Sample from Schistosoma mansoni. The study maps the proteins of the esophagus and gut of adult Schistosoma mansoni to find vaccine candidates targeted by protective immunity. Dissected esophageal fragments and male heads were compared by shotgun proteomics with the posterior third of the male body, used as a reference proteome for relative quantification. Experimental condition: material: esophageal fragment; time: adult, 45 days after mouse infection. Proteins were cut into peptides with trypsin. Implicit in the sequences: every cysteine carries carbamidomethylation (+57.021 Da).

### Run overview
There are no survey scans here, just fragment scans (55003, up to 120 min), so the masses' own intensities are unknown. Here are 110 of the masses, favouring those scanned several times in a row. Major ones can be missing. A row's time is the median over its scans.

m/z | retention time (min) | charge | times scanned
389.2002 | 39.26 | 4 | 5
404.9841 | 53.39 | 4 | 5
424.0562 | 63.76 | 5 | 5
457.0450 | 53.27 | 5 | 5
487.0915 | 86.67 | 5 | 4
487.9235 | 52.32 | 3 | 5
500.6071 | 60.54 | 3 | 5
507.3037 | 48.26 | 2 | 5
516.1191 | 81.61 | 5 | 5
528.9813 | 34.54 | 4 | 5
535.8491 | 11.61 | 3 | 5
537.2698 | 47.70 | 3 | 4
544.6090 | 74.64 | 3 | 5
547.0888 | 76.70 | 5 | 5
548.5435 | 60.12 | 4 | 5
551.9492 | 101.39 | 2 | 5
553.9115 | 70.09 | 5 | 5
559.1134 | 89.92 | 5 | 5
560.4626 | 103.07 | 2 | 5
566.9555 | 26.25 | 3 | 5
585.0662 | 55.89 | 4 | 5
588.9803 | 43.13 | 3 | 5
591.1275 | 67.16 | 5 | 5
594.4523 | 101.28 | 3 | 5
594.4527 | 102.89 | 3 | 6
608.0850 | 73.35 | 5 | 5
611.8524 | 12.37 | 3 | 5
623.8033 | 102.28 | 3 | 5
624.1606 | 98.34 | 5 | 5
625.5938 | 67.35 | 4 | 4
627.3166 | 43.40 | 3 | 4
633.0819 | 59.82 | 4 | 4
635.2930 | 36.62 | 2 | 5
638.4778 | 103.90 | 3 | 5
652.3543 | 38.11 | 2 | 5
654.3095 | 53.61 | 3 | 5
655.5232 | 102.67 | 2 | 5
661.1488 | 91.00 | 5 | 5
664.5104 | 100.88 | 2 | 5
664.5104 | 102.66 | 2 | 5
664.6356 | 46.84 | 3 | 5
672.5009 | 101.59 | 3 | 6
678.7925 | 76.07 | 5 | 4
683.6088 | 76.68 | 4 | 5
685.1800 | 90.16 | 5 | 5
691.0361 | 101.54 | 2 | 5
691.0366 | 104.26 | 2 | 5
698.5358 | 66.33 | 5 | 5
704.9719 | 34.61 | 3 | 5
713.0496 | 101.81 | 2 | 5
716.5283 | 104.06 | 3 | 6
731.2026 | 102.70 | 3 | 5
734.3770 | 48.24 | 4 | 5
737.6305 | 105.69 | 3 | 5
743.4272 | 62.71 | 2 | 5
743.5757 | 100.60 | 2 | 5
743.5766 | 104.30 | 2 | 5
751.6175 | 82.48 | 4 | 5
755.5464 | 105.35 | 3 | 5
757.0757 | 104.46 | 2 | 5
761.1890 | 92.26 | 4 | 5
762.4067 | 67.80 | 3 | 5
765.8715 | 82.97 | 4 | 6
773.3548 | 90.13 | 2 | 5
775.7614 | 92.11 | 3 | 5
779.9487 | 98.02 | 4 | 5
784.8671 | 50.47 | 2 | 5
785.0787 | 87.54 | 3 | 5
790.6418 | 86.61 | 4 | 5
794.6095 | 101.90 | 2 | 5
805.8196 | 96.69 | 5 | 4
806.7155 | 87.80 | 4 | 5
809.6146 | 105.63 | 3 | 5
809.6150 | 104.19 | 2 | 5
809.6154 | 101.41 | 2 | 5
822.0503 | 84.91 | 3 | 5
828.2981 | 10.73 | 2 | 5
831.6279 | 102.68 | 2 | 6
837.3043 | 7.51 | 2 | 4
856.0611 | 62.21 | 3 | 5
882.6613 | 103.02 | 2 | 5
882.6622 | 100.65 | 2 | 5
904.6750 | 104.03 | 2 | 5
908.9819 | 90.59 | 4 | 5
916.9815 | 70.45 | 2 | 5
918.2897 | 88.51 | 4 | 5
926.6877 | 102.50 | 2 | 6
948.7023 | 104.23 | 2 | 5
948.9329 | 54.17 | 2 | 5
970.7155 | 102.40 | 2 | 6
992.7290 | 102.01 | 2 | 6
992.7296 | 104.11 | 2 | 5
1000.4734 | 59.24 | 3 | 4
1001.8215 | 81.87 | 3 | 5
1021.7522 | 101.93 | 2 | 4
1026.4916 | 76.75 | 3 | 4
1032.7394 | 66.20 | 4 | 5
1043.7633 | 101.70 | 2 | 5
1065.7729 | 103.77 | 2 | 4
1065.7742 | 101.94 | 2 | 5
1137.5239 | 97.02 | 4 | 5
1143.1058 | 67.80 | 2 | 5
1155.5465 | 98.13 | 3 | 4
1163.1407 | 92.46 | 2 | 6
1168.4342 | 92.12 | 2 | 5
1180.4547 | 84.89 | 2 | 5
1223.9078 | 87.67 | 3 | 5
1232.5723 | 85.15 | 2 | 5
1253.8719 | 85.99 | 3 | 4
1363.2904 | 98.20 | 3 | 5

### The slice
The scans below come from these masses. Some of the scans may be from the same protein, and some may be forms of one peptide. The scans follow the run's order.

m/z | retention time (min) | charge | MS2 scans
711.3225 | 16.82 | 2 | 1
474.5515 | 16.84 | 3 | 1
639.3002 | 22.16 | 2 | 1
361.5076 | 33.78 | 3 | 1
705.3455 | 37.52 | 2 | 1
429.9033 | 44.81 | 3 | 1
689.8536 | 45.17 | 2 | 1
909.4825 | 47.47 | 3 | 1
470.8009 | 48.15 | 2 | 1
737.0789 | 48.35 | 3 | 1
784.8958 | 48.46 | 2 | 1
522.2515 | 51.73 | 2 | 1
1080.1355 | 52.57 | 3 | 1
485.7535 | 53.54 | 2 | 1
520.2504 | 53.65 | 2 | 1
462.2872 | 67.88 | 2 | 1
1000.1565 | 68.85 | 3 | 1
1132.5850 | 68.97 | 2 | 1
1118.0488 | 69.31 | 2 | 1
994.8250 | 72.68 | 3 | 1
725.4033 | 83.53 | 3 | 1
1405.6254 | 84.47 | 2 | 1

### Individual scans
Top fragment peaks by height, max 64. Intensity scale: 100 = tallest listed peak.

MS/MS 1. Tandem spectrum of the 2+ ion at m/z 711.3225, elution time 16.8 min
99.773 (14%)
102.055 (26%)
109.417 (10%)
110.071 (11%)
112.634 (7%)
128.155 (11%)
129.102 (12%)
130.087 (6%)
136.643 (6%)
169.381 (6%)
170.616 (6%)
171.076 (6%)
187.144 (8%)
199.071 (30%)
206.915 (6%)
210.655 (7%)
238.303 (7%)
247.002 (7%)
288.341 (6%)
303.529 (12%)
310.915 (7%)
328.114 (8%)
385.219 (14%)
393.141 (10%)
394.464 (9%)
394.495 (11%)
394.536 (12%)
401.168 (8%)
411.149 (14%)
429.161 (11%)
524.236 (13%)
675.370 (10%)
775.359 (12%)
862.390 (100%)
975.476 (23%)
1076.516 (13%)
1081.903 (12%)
Suggested sequence: ESETLSSTSDHTK
Estimated probability: 90%
Runners-up: none close
What each peak is: 862.390 [y8], 199.071 [b2-H2O], 102.055 [a1], 975.476 [y9], 385.219 [y3], 1076.516 [y10], 129.102 [y1-H2O], 775.359 [y7], 429.161 [b4-H2O], 110.071 [H immonium], 328.114 [b3-H2O], 130.087 [y1-NH3]

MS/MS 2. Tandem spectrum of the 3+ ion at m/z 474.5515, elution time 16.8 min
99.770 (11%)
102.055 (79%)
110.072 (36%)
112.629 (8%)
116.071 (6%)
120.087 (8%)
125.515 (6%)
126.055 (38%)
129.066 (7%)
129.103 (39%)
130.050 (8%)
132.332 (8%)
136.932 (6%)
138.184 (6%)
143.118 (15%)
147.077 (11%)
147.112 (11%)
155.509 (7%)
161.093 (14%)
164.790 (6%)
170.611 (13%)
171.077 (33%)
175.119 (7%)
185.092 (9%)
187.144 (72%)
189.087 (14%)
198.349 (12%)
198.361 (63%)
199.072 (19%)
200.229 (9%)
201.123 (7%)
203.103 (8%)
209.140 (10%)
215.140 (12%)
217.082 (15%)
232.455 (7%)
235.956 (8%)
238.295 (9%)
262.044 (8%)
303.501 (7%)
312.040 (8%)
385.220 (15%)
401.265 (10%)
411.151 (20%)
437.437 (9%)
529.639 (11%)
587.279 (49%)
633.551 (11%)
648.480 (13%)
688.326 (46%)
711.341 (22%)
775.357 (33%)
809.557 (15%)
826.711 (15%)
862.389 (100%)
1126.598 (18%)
Same neutral mass as scan 1, in a different charge state and at about the same time. The peaks in common include scan 1's y3, y7 and y8.
Suggested sequence: ESETLSSTSDHTK
Estimated probability: 99%
Runners-up: none close
What each peak is: 862.389 [y8], 102.055 [a1], 587.279 [y5], 688.326 [y6], 129.103 [y1-H2O], 110.072 [H immonium], 775.357 [y7], 199.072 [b2-H2O], 217.082 [b2], 385.220 [y3], 189.087 [a2], 147.112 [y1], 116.071 [y2-NH3^2+]

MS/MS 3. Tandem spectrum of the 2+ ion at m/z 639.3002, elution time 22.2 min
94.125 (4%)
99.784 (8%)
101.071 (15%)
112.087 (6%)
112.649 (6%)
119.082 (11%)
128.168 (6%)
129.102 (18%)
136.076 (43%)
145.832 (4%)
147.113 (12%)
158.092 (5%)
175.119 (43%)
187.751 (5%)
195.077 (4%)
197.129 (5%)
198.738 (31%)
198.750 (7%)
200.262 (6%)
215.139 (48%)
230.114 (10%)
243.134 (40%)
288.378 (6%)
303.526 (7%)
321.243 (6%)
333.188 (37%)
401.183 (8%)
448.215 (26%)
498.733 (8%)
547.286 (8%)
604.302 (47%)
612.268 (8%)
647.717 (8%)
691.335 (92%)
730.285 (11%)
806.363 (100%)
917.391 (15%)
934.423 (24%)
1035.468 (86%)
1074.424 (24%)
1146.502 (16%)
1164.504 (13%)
Suggested sequence: IETQDSGVDASR
Estimated probability: 99%
Runners-up: none close
What each peak is: 806.363 [y8], 691.335 [y7], 1035.468 [y10], 215.139 [a2], 604.302 [y6], 175.119 [y1], 243.134 [b2], 333.188 [y3], 448.215 [y4], 934.423 [y9], 1146.502 [y11-H2O], 101.071 [Q immonium], 917.391 [y9-NH3], 1164.504 [y11], 230.114 [internal TQ], 547.286 [y5], 112.087 [R-NH3 immonium], 158.092 [y1-NH3]

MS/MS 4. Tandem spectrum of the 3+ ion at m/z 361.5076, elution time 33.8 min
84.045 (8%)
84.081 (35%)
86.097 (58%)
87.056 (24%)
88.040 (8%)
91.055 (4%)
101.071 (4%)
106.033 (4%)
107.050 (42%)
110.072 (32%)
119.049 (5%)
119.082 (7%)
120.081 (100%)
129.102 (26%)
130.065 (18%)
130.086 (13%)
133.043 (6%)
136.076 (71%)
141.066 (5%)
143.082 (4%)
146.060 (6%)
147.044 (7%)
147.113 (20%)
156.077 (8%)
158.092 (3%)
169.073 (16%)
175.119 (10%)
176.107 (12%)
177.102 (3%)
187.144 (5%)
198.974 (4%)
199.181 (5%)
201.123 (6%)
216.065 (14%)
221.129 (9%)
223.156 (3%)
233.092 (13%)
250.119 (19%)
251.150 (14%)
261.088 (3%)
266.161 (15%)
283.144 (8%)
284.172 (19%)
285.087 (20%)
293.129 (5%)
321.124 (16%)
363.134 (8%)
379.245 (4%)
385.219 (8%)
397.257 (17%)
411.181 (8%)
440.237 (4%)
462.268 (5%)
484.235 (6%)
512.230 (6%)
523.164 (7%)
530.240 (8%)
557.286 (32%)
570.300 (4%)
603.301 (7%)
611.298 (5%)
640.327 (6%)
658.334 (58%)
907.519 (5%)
Suggested sequence: NYFTCLHK
Estimated probability: 99%
Runners-up: none close
What each peak is: 120.081 [F immonium], 136.076 [Y immonium], 658.334 [y5], 86.097 [L/I immonium], 84.081 [K-NH3 immonium], 557.286 [y4], 110.072 [H immonium], 129.102 [y1-H2O], 87.056 [a1], 147.113 [y1], 250.119 [a2], 284.172 [y2], 397.257 [y3], 266.161 [y2-H2O], 251.150 [internal LH], 130.086 [y1-NH3], 411.181 [internal CLH], 640.327 [y5-H2O], 133.043 [C(cam) immonium], 512.230 [internal TCLH], 379.245 [y3-H2O], 223.156 [internal LH-CO], 261.088 [b2-NH3]

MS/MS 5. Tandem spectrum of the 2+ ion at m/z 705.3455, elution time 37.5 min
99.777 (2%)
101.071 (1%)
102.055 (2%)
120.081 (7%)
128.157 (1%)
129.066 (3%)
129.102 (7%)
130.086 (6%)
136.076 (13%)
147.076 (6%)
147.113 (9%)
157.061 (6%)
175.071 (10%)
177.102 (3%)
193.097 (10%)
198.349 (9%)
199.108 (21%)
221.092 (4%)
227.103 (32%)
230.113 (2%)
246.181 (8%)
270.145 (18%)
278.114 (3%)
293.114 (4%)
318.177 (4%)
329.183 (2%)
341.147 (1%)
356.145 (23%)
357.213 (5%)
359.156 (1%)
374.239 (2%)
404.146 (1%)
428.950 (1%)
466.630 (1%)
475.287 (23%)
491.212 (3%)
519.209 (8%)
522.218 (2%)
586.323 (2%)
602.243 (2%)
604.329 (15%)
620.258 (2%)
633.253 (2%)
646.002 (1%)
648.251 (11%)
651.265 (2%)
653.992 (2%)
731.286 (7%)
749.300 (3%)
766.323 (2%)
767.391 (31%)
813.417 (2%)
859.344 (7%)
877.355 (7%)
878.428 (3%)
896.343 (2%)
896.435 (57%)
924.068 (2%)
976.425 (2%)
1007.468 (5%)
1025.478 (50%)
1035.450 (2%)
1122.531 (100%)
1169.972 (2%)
Suggested sequence: SSLPEEYETQVK
Estimated probability: 99%
Runners-up: none close
What each peak is: 1122.531 [y9], 896.435 [y7], 1025.478 [y8], 227.103 [internal PE], 767.391 [y6], 475.287 [y4], 356.145 [internal PEE], 199.108 [internal PE-CO], 270.145 [b3-H2O], 604.329 [y5], 136.076 [Y immonium], 648.251 [internal PEEYE], 175.071 [b2], 147.113 [y1], 246.181 [y2], 519.209 [internal PEEY], 129.102 [y1-H2O], 157.061 [b2-H2O], 147.076 [a2], 130.086 [y1-NH3], 1007.468 [y8-H2O], 357.213 [y3-NH3], 293.114 [internal EY], 878.428 [y7-H2O], 749.300 [internal PEEYET], 230.113 [internal TQ], 374.239 [y3], 329.183 [internal TQV], 586.323 [y5-H2O], 102.055 [E immonium], 522.218 [internal YETQ], 359.156 [internal ETQ], 101.071 [Q immonium], 341.147 [internal ETQ-H2O]

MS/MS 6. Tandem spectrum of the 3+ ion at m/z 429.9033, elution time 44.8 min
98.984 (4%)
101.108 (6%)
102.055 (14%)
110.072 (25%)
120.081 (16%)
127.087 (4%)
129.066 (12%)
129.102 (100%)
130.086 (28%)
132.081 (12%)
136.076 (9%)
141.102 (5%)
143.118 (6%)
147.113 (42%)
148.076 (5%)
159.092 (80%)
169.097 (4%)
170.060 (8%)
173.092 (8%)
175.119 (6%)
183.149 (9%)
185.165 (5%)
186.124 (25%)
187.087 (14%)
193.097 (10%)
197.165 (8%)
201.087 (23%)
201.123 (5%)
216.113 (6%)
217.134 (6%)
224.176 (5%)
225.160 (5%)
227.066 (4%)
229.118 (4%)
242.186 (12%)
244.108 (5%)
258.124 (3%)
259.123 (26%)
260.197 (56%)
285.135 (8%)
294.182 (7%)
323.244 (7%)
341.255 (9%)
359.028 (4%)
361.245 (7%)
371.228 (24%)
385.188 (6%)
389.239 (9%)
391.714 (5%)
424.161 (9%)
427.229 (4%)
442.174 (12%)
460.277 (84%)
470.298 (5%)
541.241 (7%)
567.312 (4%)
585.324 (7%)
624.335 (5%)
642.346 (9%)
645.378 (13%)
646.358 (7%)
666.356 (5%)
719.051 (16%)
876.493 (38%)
Suggested sequence: KLVEDGWAELK
Estimated probability: 99%
Runners-up: none close
What each peak is: 129.102 [y1-H2O], 460.277 [y4], 159.092 [W immonium], 260.197 [y2], 147.113 [y1], 130.086 [y1-NH3], 371.228 [y3-H2O], 201.087 [internal AE], 102.055 [E immonium], 242.186 [b2], 642.346 [b6], 389.239 [y3], 341.255 [b3], 173.092 [internal AE-CO], 323.244 [b3-H2O], 646.358 [y5], 585.324 [b5], 216.113 [internal GW-CO], 101.108 [a1], 624.335 [b6-H2O], 244.108 [internal GW], 224.176 [b2-H2O], 470.298 [b4], 201.123 [internal VE-CO], 225.160 [b2-NH3], 229.118 [internal VE], 567.312 [b5-H2O], 258.124 [internal WA]

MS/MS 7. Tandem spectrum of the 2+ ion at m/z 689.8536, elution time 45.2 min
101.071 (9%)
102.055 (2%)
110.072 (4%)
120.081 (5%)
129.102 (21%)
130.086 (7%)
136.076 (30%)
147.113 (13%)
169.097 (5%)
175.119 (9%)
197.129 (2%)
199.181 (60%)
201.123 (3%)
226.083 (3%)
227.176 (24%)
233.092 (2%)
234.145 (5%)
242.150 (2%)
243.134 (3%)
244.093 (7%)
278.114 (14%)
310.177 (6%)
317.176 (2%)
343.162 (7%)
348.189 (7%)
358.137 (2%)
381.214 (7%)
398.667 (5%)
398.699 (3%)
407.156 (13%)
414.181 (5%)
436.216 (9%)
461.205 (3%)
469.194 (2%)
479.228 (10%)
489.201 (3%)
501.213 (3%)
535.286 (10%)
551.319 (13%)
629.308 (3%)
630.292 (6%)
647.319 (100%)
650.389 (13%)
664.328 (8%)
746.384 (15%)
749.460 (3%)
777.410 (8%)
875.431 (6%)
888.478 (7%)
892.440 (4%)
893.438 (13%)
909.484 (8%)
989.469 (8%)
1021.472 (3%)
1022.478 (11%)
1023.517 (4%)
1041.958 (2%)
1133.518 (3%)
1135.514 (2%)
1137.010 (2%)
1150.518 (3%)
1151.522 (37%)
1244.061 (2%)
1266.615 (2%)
Suggested sequence: LIYNEVPAMNSK
Estimated probability: 99%
Runners-up: none close
What each peak is: 647.319 [y6], 199.181 [a2], 136.076 [Y immonium], 227.176 [b2], 129.102 [y1-H2O], 746.384 [y7], 278.114 [internal YN], 147.113 [y1], 407.156 [internal YNE], 479.228 [y4], 989.469 [y9], 343.162 [internal NEV], 130.086 [y1-NH3], 244.093 [internal NE], 348.189 [y3], 875.431 [y8], 630.292 [y6-NH3], 234.145 [y2], 169.097 [internal PA], 414.181 [internal PAMN], 501.213 [internal PAMNS], 629.308 [y6-H2O], 226.083 [internal NE-H2O], 197.129 [internal VP], 1135.514 [y10-NH3], 102.055 [E immonium]

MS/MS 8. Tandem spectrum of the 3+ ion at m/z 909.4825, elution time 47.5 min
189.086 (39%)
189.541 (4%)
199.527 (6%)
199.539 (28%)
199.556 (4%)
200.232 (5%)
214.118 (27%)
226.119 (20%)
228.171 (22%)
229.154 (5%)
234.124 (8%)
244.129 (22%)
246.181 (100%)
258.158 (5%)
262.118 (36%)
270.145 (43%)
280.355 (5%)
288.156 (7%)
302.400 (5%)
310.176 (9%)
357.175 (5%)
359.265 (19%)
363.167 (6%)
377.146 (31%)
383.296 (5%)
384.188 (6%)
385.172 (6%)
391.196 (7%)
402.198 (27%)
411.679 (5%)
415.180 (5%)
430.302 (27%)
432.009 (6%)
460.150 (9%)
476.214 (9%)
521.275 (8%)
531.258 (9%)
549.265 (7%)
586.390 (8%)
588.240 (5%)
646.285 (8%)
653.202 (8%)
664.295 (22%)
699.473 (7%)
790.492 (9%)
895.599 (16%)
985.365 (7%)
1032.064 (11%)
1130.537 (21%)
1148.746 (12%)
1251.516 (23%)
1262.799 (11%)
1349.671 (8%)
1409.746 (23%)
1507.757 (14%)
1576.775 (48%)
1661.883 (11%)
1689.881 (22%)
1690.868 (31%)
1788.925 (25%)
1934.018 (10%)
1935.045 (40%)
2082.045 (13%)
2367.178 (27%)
Suggested sequence: TSVNFDKPSCDVNNPRPVIGVAIVK
Estimated probability: 99%
Runners-up: none close
What each peak is: 246.181 [y2], 270.145 [b3-H2O], 1935.045 [y18], 189.086 [b2], 262.118 [internal NF], 377.146 [internal NFD], 402.198 [b4], 430.302 [y4], 214.118 [internal VN], 1251.516 [b11], 244.129 [internal DK], 664.295 [b6], 228.171 [y2-H2O], 359.265 [y3], 895.599 [y9], 1148.746 [y11], 1032.064 [y19^2+], 1262.799 [y12], 460.150 [internal PSCD], 531.258 [b5-H2O], 476.214 [internal VNFD], 521.275 [a5], 646.285 [b6-H2O], 234.124 [internal NF-CO], 586.390 [y6], 391.196 [internal FDK], 549.265 [b5], 699.473 [y7], 288.156 [b3], 384.188 [b4-H2O], 385.172 [b4-NH3], 229.154 [y2-NH3]

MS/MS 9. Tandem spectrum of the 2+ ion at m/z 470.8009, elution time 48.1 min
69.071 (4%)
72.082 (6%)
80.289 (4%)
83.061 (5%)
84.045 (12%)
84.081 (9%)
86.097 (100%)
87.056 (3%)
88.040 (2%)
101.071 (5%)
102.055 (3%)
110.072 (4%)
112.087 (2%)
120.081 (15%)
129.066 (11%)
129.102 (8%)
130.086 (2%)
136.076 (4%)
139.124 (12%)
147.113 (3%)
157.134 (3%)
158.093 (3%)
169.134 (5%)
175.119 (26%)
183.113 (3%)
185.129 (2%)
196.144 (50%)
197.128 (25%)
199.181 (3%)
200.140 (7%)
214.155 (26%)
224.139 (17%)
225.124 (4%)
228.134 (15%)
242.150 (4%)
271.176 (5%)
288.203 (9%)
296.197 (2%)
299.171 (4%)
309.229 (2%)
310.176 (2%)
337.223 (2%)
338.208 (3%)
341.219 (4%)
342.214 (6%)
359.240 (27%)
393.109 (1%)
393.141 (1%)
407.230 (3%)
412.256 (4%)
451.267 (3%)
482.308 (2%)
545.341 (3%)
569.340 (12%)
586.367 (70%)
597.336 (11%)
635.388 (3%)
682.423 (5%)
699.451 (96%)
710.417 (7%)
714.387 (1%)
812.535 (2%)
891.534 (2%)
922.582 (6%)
Suggested sequence: QIINIAIR
Estimated probability: 99%
Runners-up: none close
What each peak is: 86.097 [L/I immonium], 699.451 [y6], 586.367 [y5], 359.240 [y3], 175.119 [y1], 214.155 [a2], 224.139 [b2-H2O], 228.134 [internal IN], 569.340 [y5-NH3], 84.045 [Q-NH3 immonium], 288.203 [y2], 200.140 [internal IN-CO], 342.214 [y3-NH3], 271.176 [y2-NH3], 682.423 [y6-NH3], 101.071 [a1], 242.150 [b2], 299.171 [internal NIA], 341.219 [internal IIN], 412.256 [internal INIA], 225.124 [b2-NH3], 635.388 [b6-H2O], 451.267 [b4-H2O], 338.208 [b3-NH3], 157.134 [internal IA-CO], 158.093 [y1-NH3], 87.056 [N immonium], 812.535 [y7], 112.087 [R-NH3 immonium], 337.223 [b3-H2O], 185.129 [internal IA]

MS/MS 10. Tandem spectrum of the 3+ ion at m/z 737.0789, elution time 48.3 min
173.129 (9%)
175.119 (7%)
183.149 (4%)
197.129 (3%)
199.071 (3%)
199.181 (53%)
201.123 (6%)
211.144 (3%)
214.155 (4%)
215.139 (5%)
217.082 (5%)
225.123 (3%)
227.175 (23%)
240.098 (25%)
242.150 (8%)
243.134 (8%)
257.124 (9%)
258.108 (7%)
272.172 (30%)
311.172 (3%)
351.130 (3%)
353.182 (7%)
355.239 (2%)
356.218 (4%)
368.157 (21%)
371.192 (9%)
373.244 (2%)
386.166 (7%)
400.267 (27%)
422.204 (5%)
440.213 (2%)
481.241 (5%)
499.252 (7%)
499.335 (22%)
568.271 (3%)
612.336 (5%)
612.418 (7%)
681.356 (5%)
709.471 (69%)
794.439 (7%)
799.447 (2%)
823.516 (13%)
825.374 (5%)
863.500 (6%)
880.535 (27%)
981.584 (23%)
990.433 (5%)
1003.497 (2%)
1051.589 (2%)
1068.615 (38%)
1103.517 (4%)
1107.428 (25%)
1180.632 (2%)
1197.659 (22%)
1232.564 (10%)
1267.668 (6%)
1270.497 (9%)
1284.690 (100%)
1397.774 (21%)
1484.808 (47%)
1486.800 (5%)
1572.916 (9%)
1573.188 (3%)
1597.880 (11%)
Suggested sequence: ILEQQLSISESTGNPIVKPR
Estimated probability: 99%
Runners-up: none close
What each peak is: 1284.690 [y12], 709.471 [y6], 199.181 [a2], 1484.808 [y14], 1068.615 [y10], 272.172 [y2], 880.535 [y8], 400.267 [y3], 240.098 [internal EQ-H2O], 227.175 [b2], 981.584 [y9], 499.335 [y4], 1197.659 [y11], 368.157 [internal EQQ-H2O], 1397.774 [y13], 823.516 [y7], 1597.880 [y15], 257.124 [internal QQ], 371.192 [internal LEQ], 173.129 [internal LS-CO], 242.150 [internal QL], 243.134 [internal LE], 175.119 [y1], 612.418 [y5], 258.108 [internal EQ], 499.252 [internal LEQQ], 794.439 [b7-H2O], 386.166 [internal EQQ], 353.182 [internal LEQ-H2O], 201.123 [internal LS], 1267.668 [y12-NH3], 612.336 [b5], 215.139 [internal LE-CO], 217.082 [internal SE], 183.149 [internal PI-CO], 356.218 [b3], 214.155 [internal QL-CO], 211.144 [internal PI], 225.123 [internal LE-H2O], 199.071 [internal SE-H2O], 1051.589 [y10-NH3], 1180.632 [y11-NH3], 799.447 [y15^2+], 355.239 [y6^2+]

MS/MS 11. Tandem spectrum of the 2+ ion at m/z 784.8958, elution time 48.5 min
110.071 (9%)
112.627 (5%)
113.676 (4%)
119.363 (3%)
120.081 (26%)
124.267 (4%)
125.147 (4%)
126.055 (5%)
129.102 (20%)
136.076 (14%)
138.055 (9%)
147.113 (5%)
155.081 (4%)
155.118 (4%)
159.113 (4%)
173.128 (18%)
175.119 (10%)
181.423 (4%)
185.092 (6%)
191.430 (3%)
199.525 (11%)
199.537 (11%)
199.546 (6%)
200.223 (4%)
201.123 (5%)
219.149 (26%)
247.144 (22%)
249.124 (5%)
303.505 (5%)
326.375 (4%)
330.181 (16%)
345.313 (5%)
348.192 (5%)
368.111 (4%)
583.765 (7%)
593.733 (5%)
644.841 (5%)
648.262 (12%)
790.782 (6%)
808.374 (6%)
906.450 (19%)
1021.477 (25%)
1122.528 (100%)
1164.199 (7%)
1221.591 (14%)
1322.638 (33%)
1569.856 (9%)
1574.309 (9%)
Suggested sequence: VFTVTDSSEIVESR
Estimated probability: 90%
Runners-up: none close
What each peak is: 1122.528 [y10], 1322.638 [y12], 120.081 [F immonium], 219.149 [a2], 1021.477 [y9], 247.144 [b2], 906.450 [y8], 173.128 [internal TV-CO], 330.181 [b3-H2O], 1221.591 [y11], 175.119 [y1], 348.192 [b3], 249.124 [internal FT], 201.123 [internal TV]

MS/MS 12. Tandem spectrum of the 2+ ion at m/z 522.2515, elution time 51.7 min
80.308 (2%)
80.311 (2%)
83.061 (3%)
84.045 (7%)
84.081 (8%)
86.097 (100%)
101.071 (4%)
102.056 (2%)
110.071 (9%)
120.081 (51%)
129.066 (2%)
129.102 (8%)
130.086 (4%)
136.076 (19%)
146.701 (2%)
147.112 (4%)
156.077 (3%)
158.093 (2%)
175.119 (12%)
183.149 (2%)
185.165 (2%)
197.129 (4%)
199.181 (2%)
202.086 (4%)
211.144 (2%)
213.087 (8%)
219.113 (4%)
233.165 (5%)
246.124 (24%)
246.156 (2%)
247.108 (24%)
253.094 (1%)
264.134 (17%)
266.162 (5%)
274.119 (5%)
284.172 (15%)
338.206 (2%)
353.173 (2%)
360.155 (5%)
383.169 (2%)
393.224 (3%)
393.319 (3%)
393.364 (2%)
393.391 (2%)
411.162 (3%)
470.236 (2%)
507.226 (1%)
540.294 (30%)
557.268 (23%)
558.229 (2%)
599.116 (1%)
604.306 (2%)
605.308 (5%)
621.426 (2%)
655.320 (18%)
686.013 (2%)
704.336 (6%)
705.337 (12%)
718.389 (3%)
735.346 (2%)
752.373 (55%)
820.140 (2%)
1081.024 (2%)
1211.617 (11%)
Suggested sequence: QYPDFFAR
Estimated probability: 99%
Runners-up: none close
What each peak is: 752.373 [y6], 120.081 [F immonium], 540.294 [y4], 136.076 [Y immonium], 655.320 [y5], 264.134 [a2], 175.119 [y1], 84.045 [Q-NH3 immonium], 274.119 [b2-H2O], 360.155 [internal PDF], 101.071 [a1], 393.224 [y3], 246.156 [y2], 158.093 [y1-NH3], 735.346 [y6-NH3], 507.226 [internal PDFF]

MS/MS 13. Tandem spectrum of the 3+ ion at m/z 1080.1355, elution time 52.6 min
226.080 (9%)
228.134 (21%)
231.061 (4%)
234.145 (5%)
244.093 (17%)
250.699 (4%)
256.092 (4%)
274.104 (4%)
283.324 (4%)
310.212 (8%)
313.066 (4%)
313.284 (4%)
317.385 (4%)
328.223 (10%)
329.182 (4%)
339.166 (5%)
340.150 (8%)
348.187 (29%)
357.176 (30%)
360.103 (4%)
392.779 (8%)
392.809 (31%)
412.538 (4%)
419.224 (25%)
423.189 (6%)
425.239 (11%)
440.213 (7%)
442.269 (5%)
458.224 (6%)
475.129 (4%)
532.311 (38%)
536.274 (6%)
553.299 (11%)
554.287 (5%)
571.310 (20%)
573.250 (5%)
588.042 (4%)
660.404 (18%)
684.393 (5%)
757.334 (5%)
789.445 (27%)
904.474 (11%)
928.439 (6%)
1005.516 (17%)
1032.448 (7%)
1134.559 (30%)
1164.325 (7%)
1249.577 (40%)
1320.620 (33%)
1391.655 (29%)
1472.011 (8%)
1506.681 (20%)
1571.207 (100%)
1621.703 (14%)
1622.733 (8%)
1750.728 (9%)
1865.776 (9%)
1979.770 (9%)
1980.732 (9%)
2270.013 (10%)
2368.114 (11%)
Suggested sequence: TLLNELGTDADDDDEDDAADETDEKLANSK
Estimated probability: 99%
Runners-up: none close
What each peak is: 1249.577 [y11], 532.311 [y5], 1320.620 [y12], 357.176 [internal LNE], 1134.559 [y10], 1391.655 [y13], 348.187 [y3], 789.445 [y7], 419.224 [y4], 228.134 [internal LN], 1506.681 [y14], 571.310 [b5], 660.404 [y6], 1005.516 [y9], 244.093 [internal NE], 1621.703 [y15], 904.474 [y8], 553.299 [b5-H2O], 425.239 [b4-NH3], 328.223 [b3], 1865.776 [y17], 226.080 [internal NE-H2O], 1750.728 [y16], 310.212 [b3-H2O], 234.145 [y2], 684.393 [b6], 554.287 [b5-NH3], 442.269 [b4], 339.166 [internal LNE-H2O], 475.129 [internal DDDE], 360.103 [internal DDE], 231.061 [internal DD], 274.104 [internal GTD], 256.092 [internal GTD-H2O]

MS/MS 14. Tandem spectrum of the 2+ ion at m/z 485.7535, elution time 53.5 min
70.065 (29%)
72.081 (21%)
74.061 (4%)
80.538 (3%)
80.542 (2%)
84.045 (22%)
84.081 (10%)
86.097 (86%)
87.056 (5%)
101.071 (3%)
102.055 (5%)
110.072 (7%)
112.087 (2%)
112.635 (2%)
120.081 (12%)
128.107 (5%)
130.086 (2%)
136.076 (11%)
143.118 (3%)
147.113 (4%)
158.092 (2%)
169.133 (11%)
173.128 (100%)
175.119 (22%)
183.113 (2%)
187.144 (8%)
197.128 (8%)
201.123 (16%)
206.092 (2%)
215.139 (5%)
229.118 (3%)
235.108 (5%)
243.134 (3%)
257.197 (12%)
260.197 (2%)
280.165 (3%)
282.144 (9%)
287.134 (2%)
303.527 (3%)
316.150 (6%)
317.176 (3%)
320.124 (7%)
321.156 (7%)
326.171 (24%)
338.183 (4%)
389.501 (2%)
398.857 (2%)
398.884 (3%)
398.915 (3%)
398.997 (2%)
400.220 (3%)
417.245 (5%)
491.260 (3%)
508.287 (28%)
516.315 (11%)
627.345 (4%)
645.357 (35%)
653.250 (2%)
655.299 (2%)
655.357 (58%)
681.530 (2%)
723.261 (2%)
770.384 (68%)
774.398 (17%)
Suggested sequence: SLDFGLYR
Estimated probability: 99%
Runners-up: none close
What each peak is: 173.128 [a2], 86.097 [L/I immonium], 770.384 [y6], 655.357 [y5], 508.287 [y4], 175.119 [y1], 201.123 [b2], 120.081 [F immonium], 136.076 [Y immonium], 320.124 [internal DFG], 321.156 [y2-NH3], 316.150 [b3], 338.183 [y2], 229.118 [internal LD], 491.260 [y4-NH3], 112.087 [R-NH3 immonium], 158.092 [y1-NH3], 183.113 [b2-H2O]

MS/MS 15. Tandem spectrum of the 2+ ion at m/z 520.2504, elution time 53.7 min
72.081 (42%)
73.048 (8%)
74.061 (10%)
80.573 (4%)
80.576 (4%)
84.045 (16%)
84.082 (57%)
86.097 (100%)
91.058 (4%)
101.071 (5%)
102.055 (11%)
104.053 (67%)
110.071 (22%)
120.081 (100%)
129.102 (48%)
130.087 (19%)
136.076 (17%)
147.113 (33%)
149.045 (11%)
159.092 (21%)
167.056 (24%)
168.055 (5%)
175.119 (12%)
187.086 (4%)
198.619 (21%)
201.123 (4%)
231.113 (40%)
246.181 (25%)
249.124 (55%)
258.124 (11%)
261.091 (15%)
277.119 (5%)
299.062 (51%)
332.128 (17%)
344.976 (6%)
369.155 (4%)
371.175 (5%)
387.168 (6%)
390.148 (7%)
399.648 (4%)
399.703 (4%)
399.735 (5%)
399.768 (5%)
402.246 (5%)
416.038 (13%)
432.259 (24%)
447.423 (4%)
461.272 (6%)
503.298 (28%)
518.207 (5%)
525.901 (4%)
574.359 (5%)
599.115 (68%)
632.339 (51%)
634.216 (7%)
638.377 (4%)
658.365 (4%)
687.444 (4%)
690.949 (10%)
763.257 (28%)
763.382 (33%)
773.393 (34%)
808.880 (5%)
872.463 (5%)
Suggested sequence: EFMEAWVK
Estimated probability: 99%
Runners-up: none close
What each peak is: 120.081 [F immonium], 104.053 [M immonium], 84.082 [K-NH3 immonium], 249.124 [a2], 632.339 [y5], 129.102 [y1-H2O], 72.081 [V immonium], 147.113 [y1], 763.382 [y6], 503.298 [y4], 246.181 [y2], 432.259 [y3], 159.092 [W immonium], 130.087 [y1-NH3], 332.128 [internal MEA], 84.045 [E-H2O immonium], 261.091 [internal ME], 258.124 [internal AW], 102.055 [a1], 390.148 [b3-H2O], 387.168 [internal EAW], 277.119 [b2], 518.207 [internal MEAW], 369.155 [internal EAW-H2O]
Probable second peptide in the scan: FRVPTGDVLLSVQK (3+), giving 461.272 [y4], 574.359 [y5], 658.365 [b6], 687.444 [y6], 773.393 [b7], 872.463 [b8]

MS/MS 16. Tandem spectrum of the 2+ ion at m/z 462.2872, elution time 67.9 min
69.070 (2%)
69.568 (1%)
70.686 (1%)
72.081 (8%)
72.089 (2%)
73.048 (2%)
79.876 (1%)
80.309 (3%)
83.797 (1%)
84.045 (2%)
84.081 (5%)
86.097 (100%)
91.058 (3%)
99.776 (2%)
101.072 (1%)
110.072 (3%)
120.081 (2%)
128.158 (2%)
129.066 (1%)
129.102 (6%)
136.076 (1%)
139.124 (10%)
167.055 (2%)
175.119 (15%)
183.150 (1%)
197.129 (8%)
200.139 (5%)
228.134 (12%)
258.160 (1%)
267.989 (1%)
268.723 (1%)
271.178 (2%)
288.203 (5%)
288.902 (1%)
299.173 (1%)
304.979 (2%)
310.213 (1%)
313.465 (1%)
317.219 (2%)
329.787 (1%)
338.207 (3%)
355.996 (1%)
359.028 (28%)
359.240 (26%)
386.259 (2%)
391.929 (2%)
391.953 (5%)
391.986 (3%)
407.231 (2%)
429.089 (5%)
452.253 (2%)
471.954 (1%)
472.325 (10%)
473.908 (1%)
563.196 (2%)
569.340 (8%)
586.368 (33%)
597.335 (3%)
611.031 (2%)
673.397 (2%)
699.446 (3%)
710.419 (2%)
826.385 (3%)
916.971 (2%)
Against scan 9, the neutral mass is about 17.03 Da lighter. Shared peaks include that scan's y1, y2, y3, y5 and y6.
Suggested sequence: (pyro)-QIINIAIR
Estimated probability: 99%
Runners-up: none close
What each peak is: 86.097 [L/I immonium], 586.368 [y5], 359.240 [y3], 175.119 [y1], 228.134 [internal IN], 472.325 [y4], 197.129 [a2], 569.340 [y5-NH3], 288.203 [y2], 200.139 [internal IN-CO], 338.207 [b3], 699.446 [y6], 84.045 [a1], 271.178 [y2-NH3], 452.253 [b4], 101.072 [Q immonium], 310.213 [a3], 299.173 [internal NIA]

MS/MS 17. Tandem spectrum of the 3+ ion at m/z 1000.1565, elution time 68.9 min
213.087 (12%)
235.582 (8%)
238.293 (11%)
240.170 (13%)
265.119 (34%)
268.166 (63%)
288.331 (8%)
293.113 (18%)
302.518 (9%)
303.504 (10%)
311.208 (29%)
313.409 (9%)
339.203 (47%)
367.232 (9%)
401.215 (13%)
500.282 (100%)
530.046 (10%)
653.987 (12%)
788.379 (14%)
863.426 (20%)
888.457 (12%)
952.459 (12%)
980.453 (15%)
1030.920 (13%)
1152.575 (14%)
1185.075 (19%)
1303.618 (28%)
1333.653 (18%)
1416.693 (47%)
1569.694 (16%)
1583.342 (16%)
Suggested sequence: YEPGLAPM(ox)PERIPDLPDLDTFDVPER
Estimated probability: 60%
Runners-up: none close
What each peak is: 500.282 [y4], 268.166 [internal PGL], 1416.693 [y12], 339.203 [internal PGLA], 265.119 [a2], 1303.618 [y11], 863.426 [y7], 293.113 [b2], 401.215 [y3]

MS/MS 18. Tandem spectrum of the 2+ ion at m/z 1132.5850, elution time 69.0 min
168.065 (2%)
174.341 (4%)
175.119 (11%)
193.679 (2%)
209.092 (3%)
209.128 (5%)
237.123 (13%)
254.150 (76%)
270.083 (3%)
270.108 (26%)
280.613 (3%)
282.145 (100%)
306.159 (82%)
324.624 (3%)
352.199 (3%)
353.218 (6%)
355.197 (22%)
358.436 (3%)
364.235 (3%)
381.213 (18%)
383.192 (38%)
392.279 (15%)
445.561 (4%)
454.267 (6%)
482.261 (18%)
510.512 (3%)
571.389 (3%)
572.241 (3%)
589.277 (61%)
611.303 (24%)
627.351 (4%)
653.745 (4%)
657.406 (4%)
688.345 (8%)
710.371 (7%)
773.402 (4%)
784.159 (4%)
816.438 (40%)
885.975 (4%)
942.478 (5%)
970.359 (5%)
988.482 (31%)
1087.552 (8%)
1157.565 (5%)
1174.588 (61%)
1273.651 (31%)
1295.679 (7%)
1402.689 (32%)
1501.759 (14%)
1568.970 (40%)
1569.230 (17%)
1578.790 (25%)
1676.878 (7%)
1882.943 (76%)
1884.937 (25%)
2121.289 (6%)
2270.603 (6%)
Suggested sequence: not identified

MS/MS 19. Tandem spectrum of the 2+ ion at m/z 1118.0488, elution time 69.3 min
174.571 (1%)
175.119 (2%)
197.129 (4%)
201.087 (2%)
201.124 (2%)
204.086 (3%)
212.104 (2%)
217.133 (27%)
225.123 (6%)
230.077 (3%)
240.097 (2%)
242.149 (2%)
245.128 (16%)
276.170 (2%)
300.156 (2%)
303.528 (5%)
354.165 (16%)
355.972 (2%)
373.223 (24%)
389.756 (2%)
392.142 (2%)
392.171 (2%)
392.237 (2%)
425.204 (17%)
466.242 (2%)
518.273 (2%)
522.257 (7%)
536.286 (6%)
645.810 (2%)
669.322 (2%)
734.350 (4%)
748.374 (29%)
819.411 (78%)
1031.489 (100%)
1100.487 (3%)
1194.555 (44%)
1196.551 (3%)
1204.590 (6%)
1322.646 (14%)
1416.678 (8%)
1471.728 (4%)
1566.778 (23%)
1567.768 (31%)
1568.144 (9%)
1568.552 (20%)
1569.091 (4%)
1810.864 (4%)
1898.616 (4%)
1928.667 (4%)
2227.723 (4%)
Suggested sequence: (pyro)-QIEAPFPFKYPDAPGGAAYGR
Estimated probability: 99%
Runners-up: none close
What each peak is: 1031.489 [y11], 819.411 [y9], 1194.555 [y12], 1567.768 [b14-NH3], 748.374 [y8], 217.133 [internal PF-CO], 373.223 [internal PFK], 1566.778 [y15], 425.204 [b4], 245.128 [internal PF], 354.165 [b3], 1322.646 [y13], 1416.678 [b12], 522.257 [b5], 225.123 [b2], 536.286 [internal PFKY], 1204.590 [b10], 197.129 [a2], 1810.864 [y17], 276.170 [internal FK], 669.322 [b6], 212.104 [internal PGG], 466.242 [y4], 175.119 [y1], 201.087 [internal EA]

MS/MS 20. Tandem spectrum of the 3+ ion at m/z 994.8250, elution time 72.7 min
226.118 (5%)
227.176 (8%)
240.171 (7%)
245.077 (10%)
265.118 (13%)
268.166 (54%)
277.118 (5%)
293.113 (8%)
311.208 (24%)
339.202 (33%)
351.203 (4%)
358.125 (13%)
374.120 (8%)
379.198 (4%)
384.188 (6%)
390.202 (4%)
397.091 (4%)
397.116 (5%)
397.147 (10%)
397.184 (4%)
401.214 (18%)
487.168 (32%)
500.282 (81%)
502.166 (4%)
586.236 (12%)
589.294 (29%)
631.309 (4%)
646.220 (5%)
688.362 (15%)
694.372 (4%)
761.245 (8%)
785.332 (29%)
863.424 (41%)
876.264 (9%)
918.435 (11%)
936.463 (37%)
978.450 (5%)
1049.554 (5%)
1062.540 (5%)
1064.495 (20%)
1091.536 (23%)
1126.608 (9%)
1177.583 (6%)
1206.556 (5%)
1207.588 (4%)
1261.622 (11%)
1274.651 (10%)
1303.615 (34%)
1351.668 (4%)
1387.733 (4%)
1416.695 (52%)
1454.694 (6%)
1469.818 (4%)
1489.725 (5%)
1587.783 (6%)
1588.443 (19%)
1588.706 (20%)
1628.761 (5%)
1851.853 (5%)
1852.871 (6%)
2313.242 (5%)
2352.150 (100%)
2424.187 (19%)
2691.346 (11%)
Suggested sequence: YEPGLAPMPERIPDLPDLDTFDVPER
Estimated probability: 90%
Runners-up: none close
What each peak is: 2352.150 [y20], 500.282 [y4], 268.166 [internal PGL], 1416.695 [y12], 863.424 [y7], 1303.615 [y11], 339.202 [internal PGLA], 1091.536 [y9], 401.214 [y3], 265.118 [a2], 293.113 [b2], 384.188 [y3-NH3], 1206.556 [y10], 1062.540 [y18^2+], 978.450 [y8], 631.309 [b6]

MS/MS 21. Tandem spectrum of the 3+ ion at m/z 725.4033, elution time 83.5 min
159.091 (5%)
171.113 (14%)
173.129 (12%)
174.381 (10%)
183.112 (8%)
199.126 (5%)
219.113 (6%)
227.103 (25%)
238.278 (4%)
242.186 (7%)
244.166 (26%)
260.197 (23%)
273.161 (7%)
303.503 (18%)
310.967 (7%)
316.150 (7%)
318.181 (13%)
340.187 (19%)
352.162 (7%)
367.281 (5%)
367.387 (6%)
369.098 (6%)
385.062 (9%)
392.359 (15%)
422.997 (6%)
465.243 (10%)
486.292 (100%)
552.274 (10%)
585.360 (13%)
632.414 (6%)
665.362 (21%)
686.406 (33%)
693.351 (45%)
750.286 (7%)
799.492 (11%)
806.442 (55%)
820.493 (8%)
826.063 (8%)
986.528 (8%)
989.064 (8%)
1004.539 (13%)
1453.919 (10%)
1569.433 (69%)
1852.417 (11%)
Suggested sequence: (ac)-VSLDVHLPTIEELTVPELK
Estimated probability: 90%
Runners-up: none close
What each peak is: 486.292 [y4], 806.442 [b7], 693.351 [b6], 686.406 [y6], 227.103 [internal PE], 260.197 [y2], 665.362 [a6], 340.187 [internal PEL], 585.360 [y5], 1004.539 [b9], 799.492 [y7], 465.243 [internal LDVH], 986.528 [b9-H2O], 242.186 [y2-H2O], 316.150 [internal SLD], 352.162 [internal DVH]

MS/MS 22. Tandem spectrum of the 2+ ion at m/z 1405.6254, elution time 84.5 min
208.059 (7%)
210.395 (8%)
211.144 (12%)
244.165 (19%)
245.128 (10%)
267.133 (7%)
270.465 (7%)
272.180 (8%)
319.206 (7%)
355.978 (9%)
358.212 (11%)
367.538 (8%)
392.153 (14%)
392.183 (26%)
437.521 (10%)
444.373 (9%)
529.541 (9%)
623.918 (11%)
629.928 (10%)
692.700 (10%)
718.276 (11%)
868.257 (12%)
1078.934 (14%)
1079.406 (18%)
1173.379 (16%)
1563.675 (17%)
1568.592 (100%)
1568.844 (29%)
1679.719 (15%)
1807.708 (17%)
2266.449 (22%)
Suggested sequence: no reliable match

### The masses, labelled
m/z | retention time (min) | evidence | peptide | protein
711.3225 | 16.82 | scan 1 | ESETLSSTSDHTK | C2H2-type domain-containing protein (A0A3Q0KK93)
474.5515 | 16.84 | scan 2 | ESETLSSTSDHTK | C2H2-type domain-containing protein (A0A3Q0KK93)
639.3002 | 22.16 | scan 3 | IETQDSGVDASR | DNA-directed RNA polymerases I, II, and III subunit RPABC3 (G4V892)
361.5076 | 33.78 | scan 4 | NYFTCLHK | NADH dehydrogenase [ubiquinone] 1 alpha subcomplex subunit 8 (G4VIB9)
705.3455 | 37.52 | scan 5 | SSLPEEYETQVK | TPM domain-containing protein (G4VT07)
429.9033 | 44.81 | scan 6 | KLVEDGWAELK | NADH dehydrogenase [ubiquinone] 1 beta subcomplex subunit 9 (G4VNA0)
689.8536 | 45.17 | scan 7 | LIYNEVPAMNSK | PDZ domain-containing protein (A0A5K4F5C9)
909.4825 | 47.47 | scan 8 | TSVNFDKPSCDVNNPRPVIGVAIVK | TPM domain-containing protein (G4VT07)
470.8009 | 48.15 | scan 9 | QIINIAIR | TPM domain-containing protein (G4VT07)
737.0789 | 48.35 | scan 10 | ILEQQLSISESTGNPIVKPR | PDZ domain-containing protein (A0A5K4F5C9)
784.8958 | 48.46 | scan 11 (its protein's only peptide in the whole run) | VFTVTDSSEIVESR | Piezo-type mechanosensitive ion channel component (A0A3Q0KMS3) (rests on one peptide)
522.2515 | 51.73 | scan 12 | QYPDFFAR | NADH dehydrogenase [ubiquinone] 1 beta subcomplex subunit 9 (G4VNA0)
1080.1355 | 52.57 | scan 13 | TLLNELGTDADDDDEDDAADETDEKLANSK | DNA-directed RNA polymerases I, II, and III subunit RPABC3 (G4V892)
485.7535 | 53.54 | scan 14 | SLDFGLYR | Uncharacterized protein (G4VKD6)
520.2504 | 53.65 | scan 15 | EFMEAWVK | NADH dehydrogenase [ubiquinone] 1 beta subcomplex subunit 9 (G4VNA0)
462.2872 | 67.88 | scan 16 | (pyro)-QIINIAIR | TPM domain-containing protein (G4VT07)
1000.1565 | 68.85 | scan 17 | YEPGLAPM(ox)PERIPDLPDLDTFDVPER (uncertain) | NADH dehydrogenase [ubiquinone] 1 alpha subcomplex subunit 8 (G4VIB9), if the peptide is right
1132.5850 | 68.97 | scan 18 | unknown | -
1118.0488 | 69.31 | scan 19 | (pyro)-QIEAPFPFKYPDAPGGAAYGR | NADH dehydrogenase [ubiquinone] 1 beta subcomplex subunit 9 (G4VNA0)
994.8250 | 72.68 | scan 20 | YEPGLAPMPERIPDLPDLDTFDVPER | NADH dehydrogenase [ubiquinone] 1 alpha subcomplex subunit 8 (G4VIB9)
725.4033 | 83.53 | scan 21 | (ac)-VSLDVHLPTIEELTVPELK | NADH dehydrogenase [ubiquinone] 1 alpha subcomplex subunit 8 (G4VIB9)
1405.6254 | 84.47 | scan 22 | unknown | -

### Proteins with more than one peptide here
- Scans 3 and 13: 2 peptides of DNA-directed RNA polymerases I, II, and III subunit RPABC3 (G4V892). These scans cover residues 62-91 and 106-117 of its 156 residues.
- Scans 4, 20 and 21: 3 peptides of NADH dehydrogenase [ubiquinone] 1 alpha subcomplex subunit 8 (G4VIB9). These scans cover residues 2-20, 85-92 and 141-166 of its 178 residues. Scan 17 may belong here too.
- Scans 5, 8, 9 and 16: 3 peptides of TPM domain-containing protein (G4VT07). These scans cover residues 21-32, 82-106 and 173-180 of its 216 residues.
- Scans 6, 12, 15 and 19: 4 peptides of NADH dehydrogenase [ubiquinone] 1 beta subcomplex subunit 9 (G4VNA0). These scans cover residues 67-98, 117-124 and 131-138 of its 148 residues.
- Scans 7 and 10: 2 peptides of PDZ domain-containing protein (A0A5K4F5C9). These scans cover residues 233-244 and 525-544 of its 709 residues.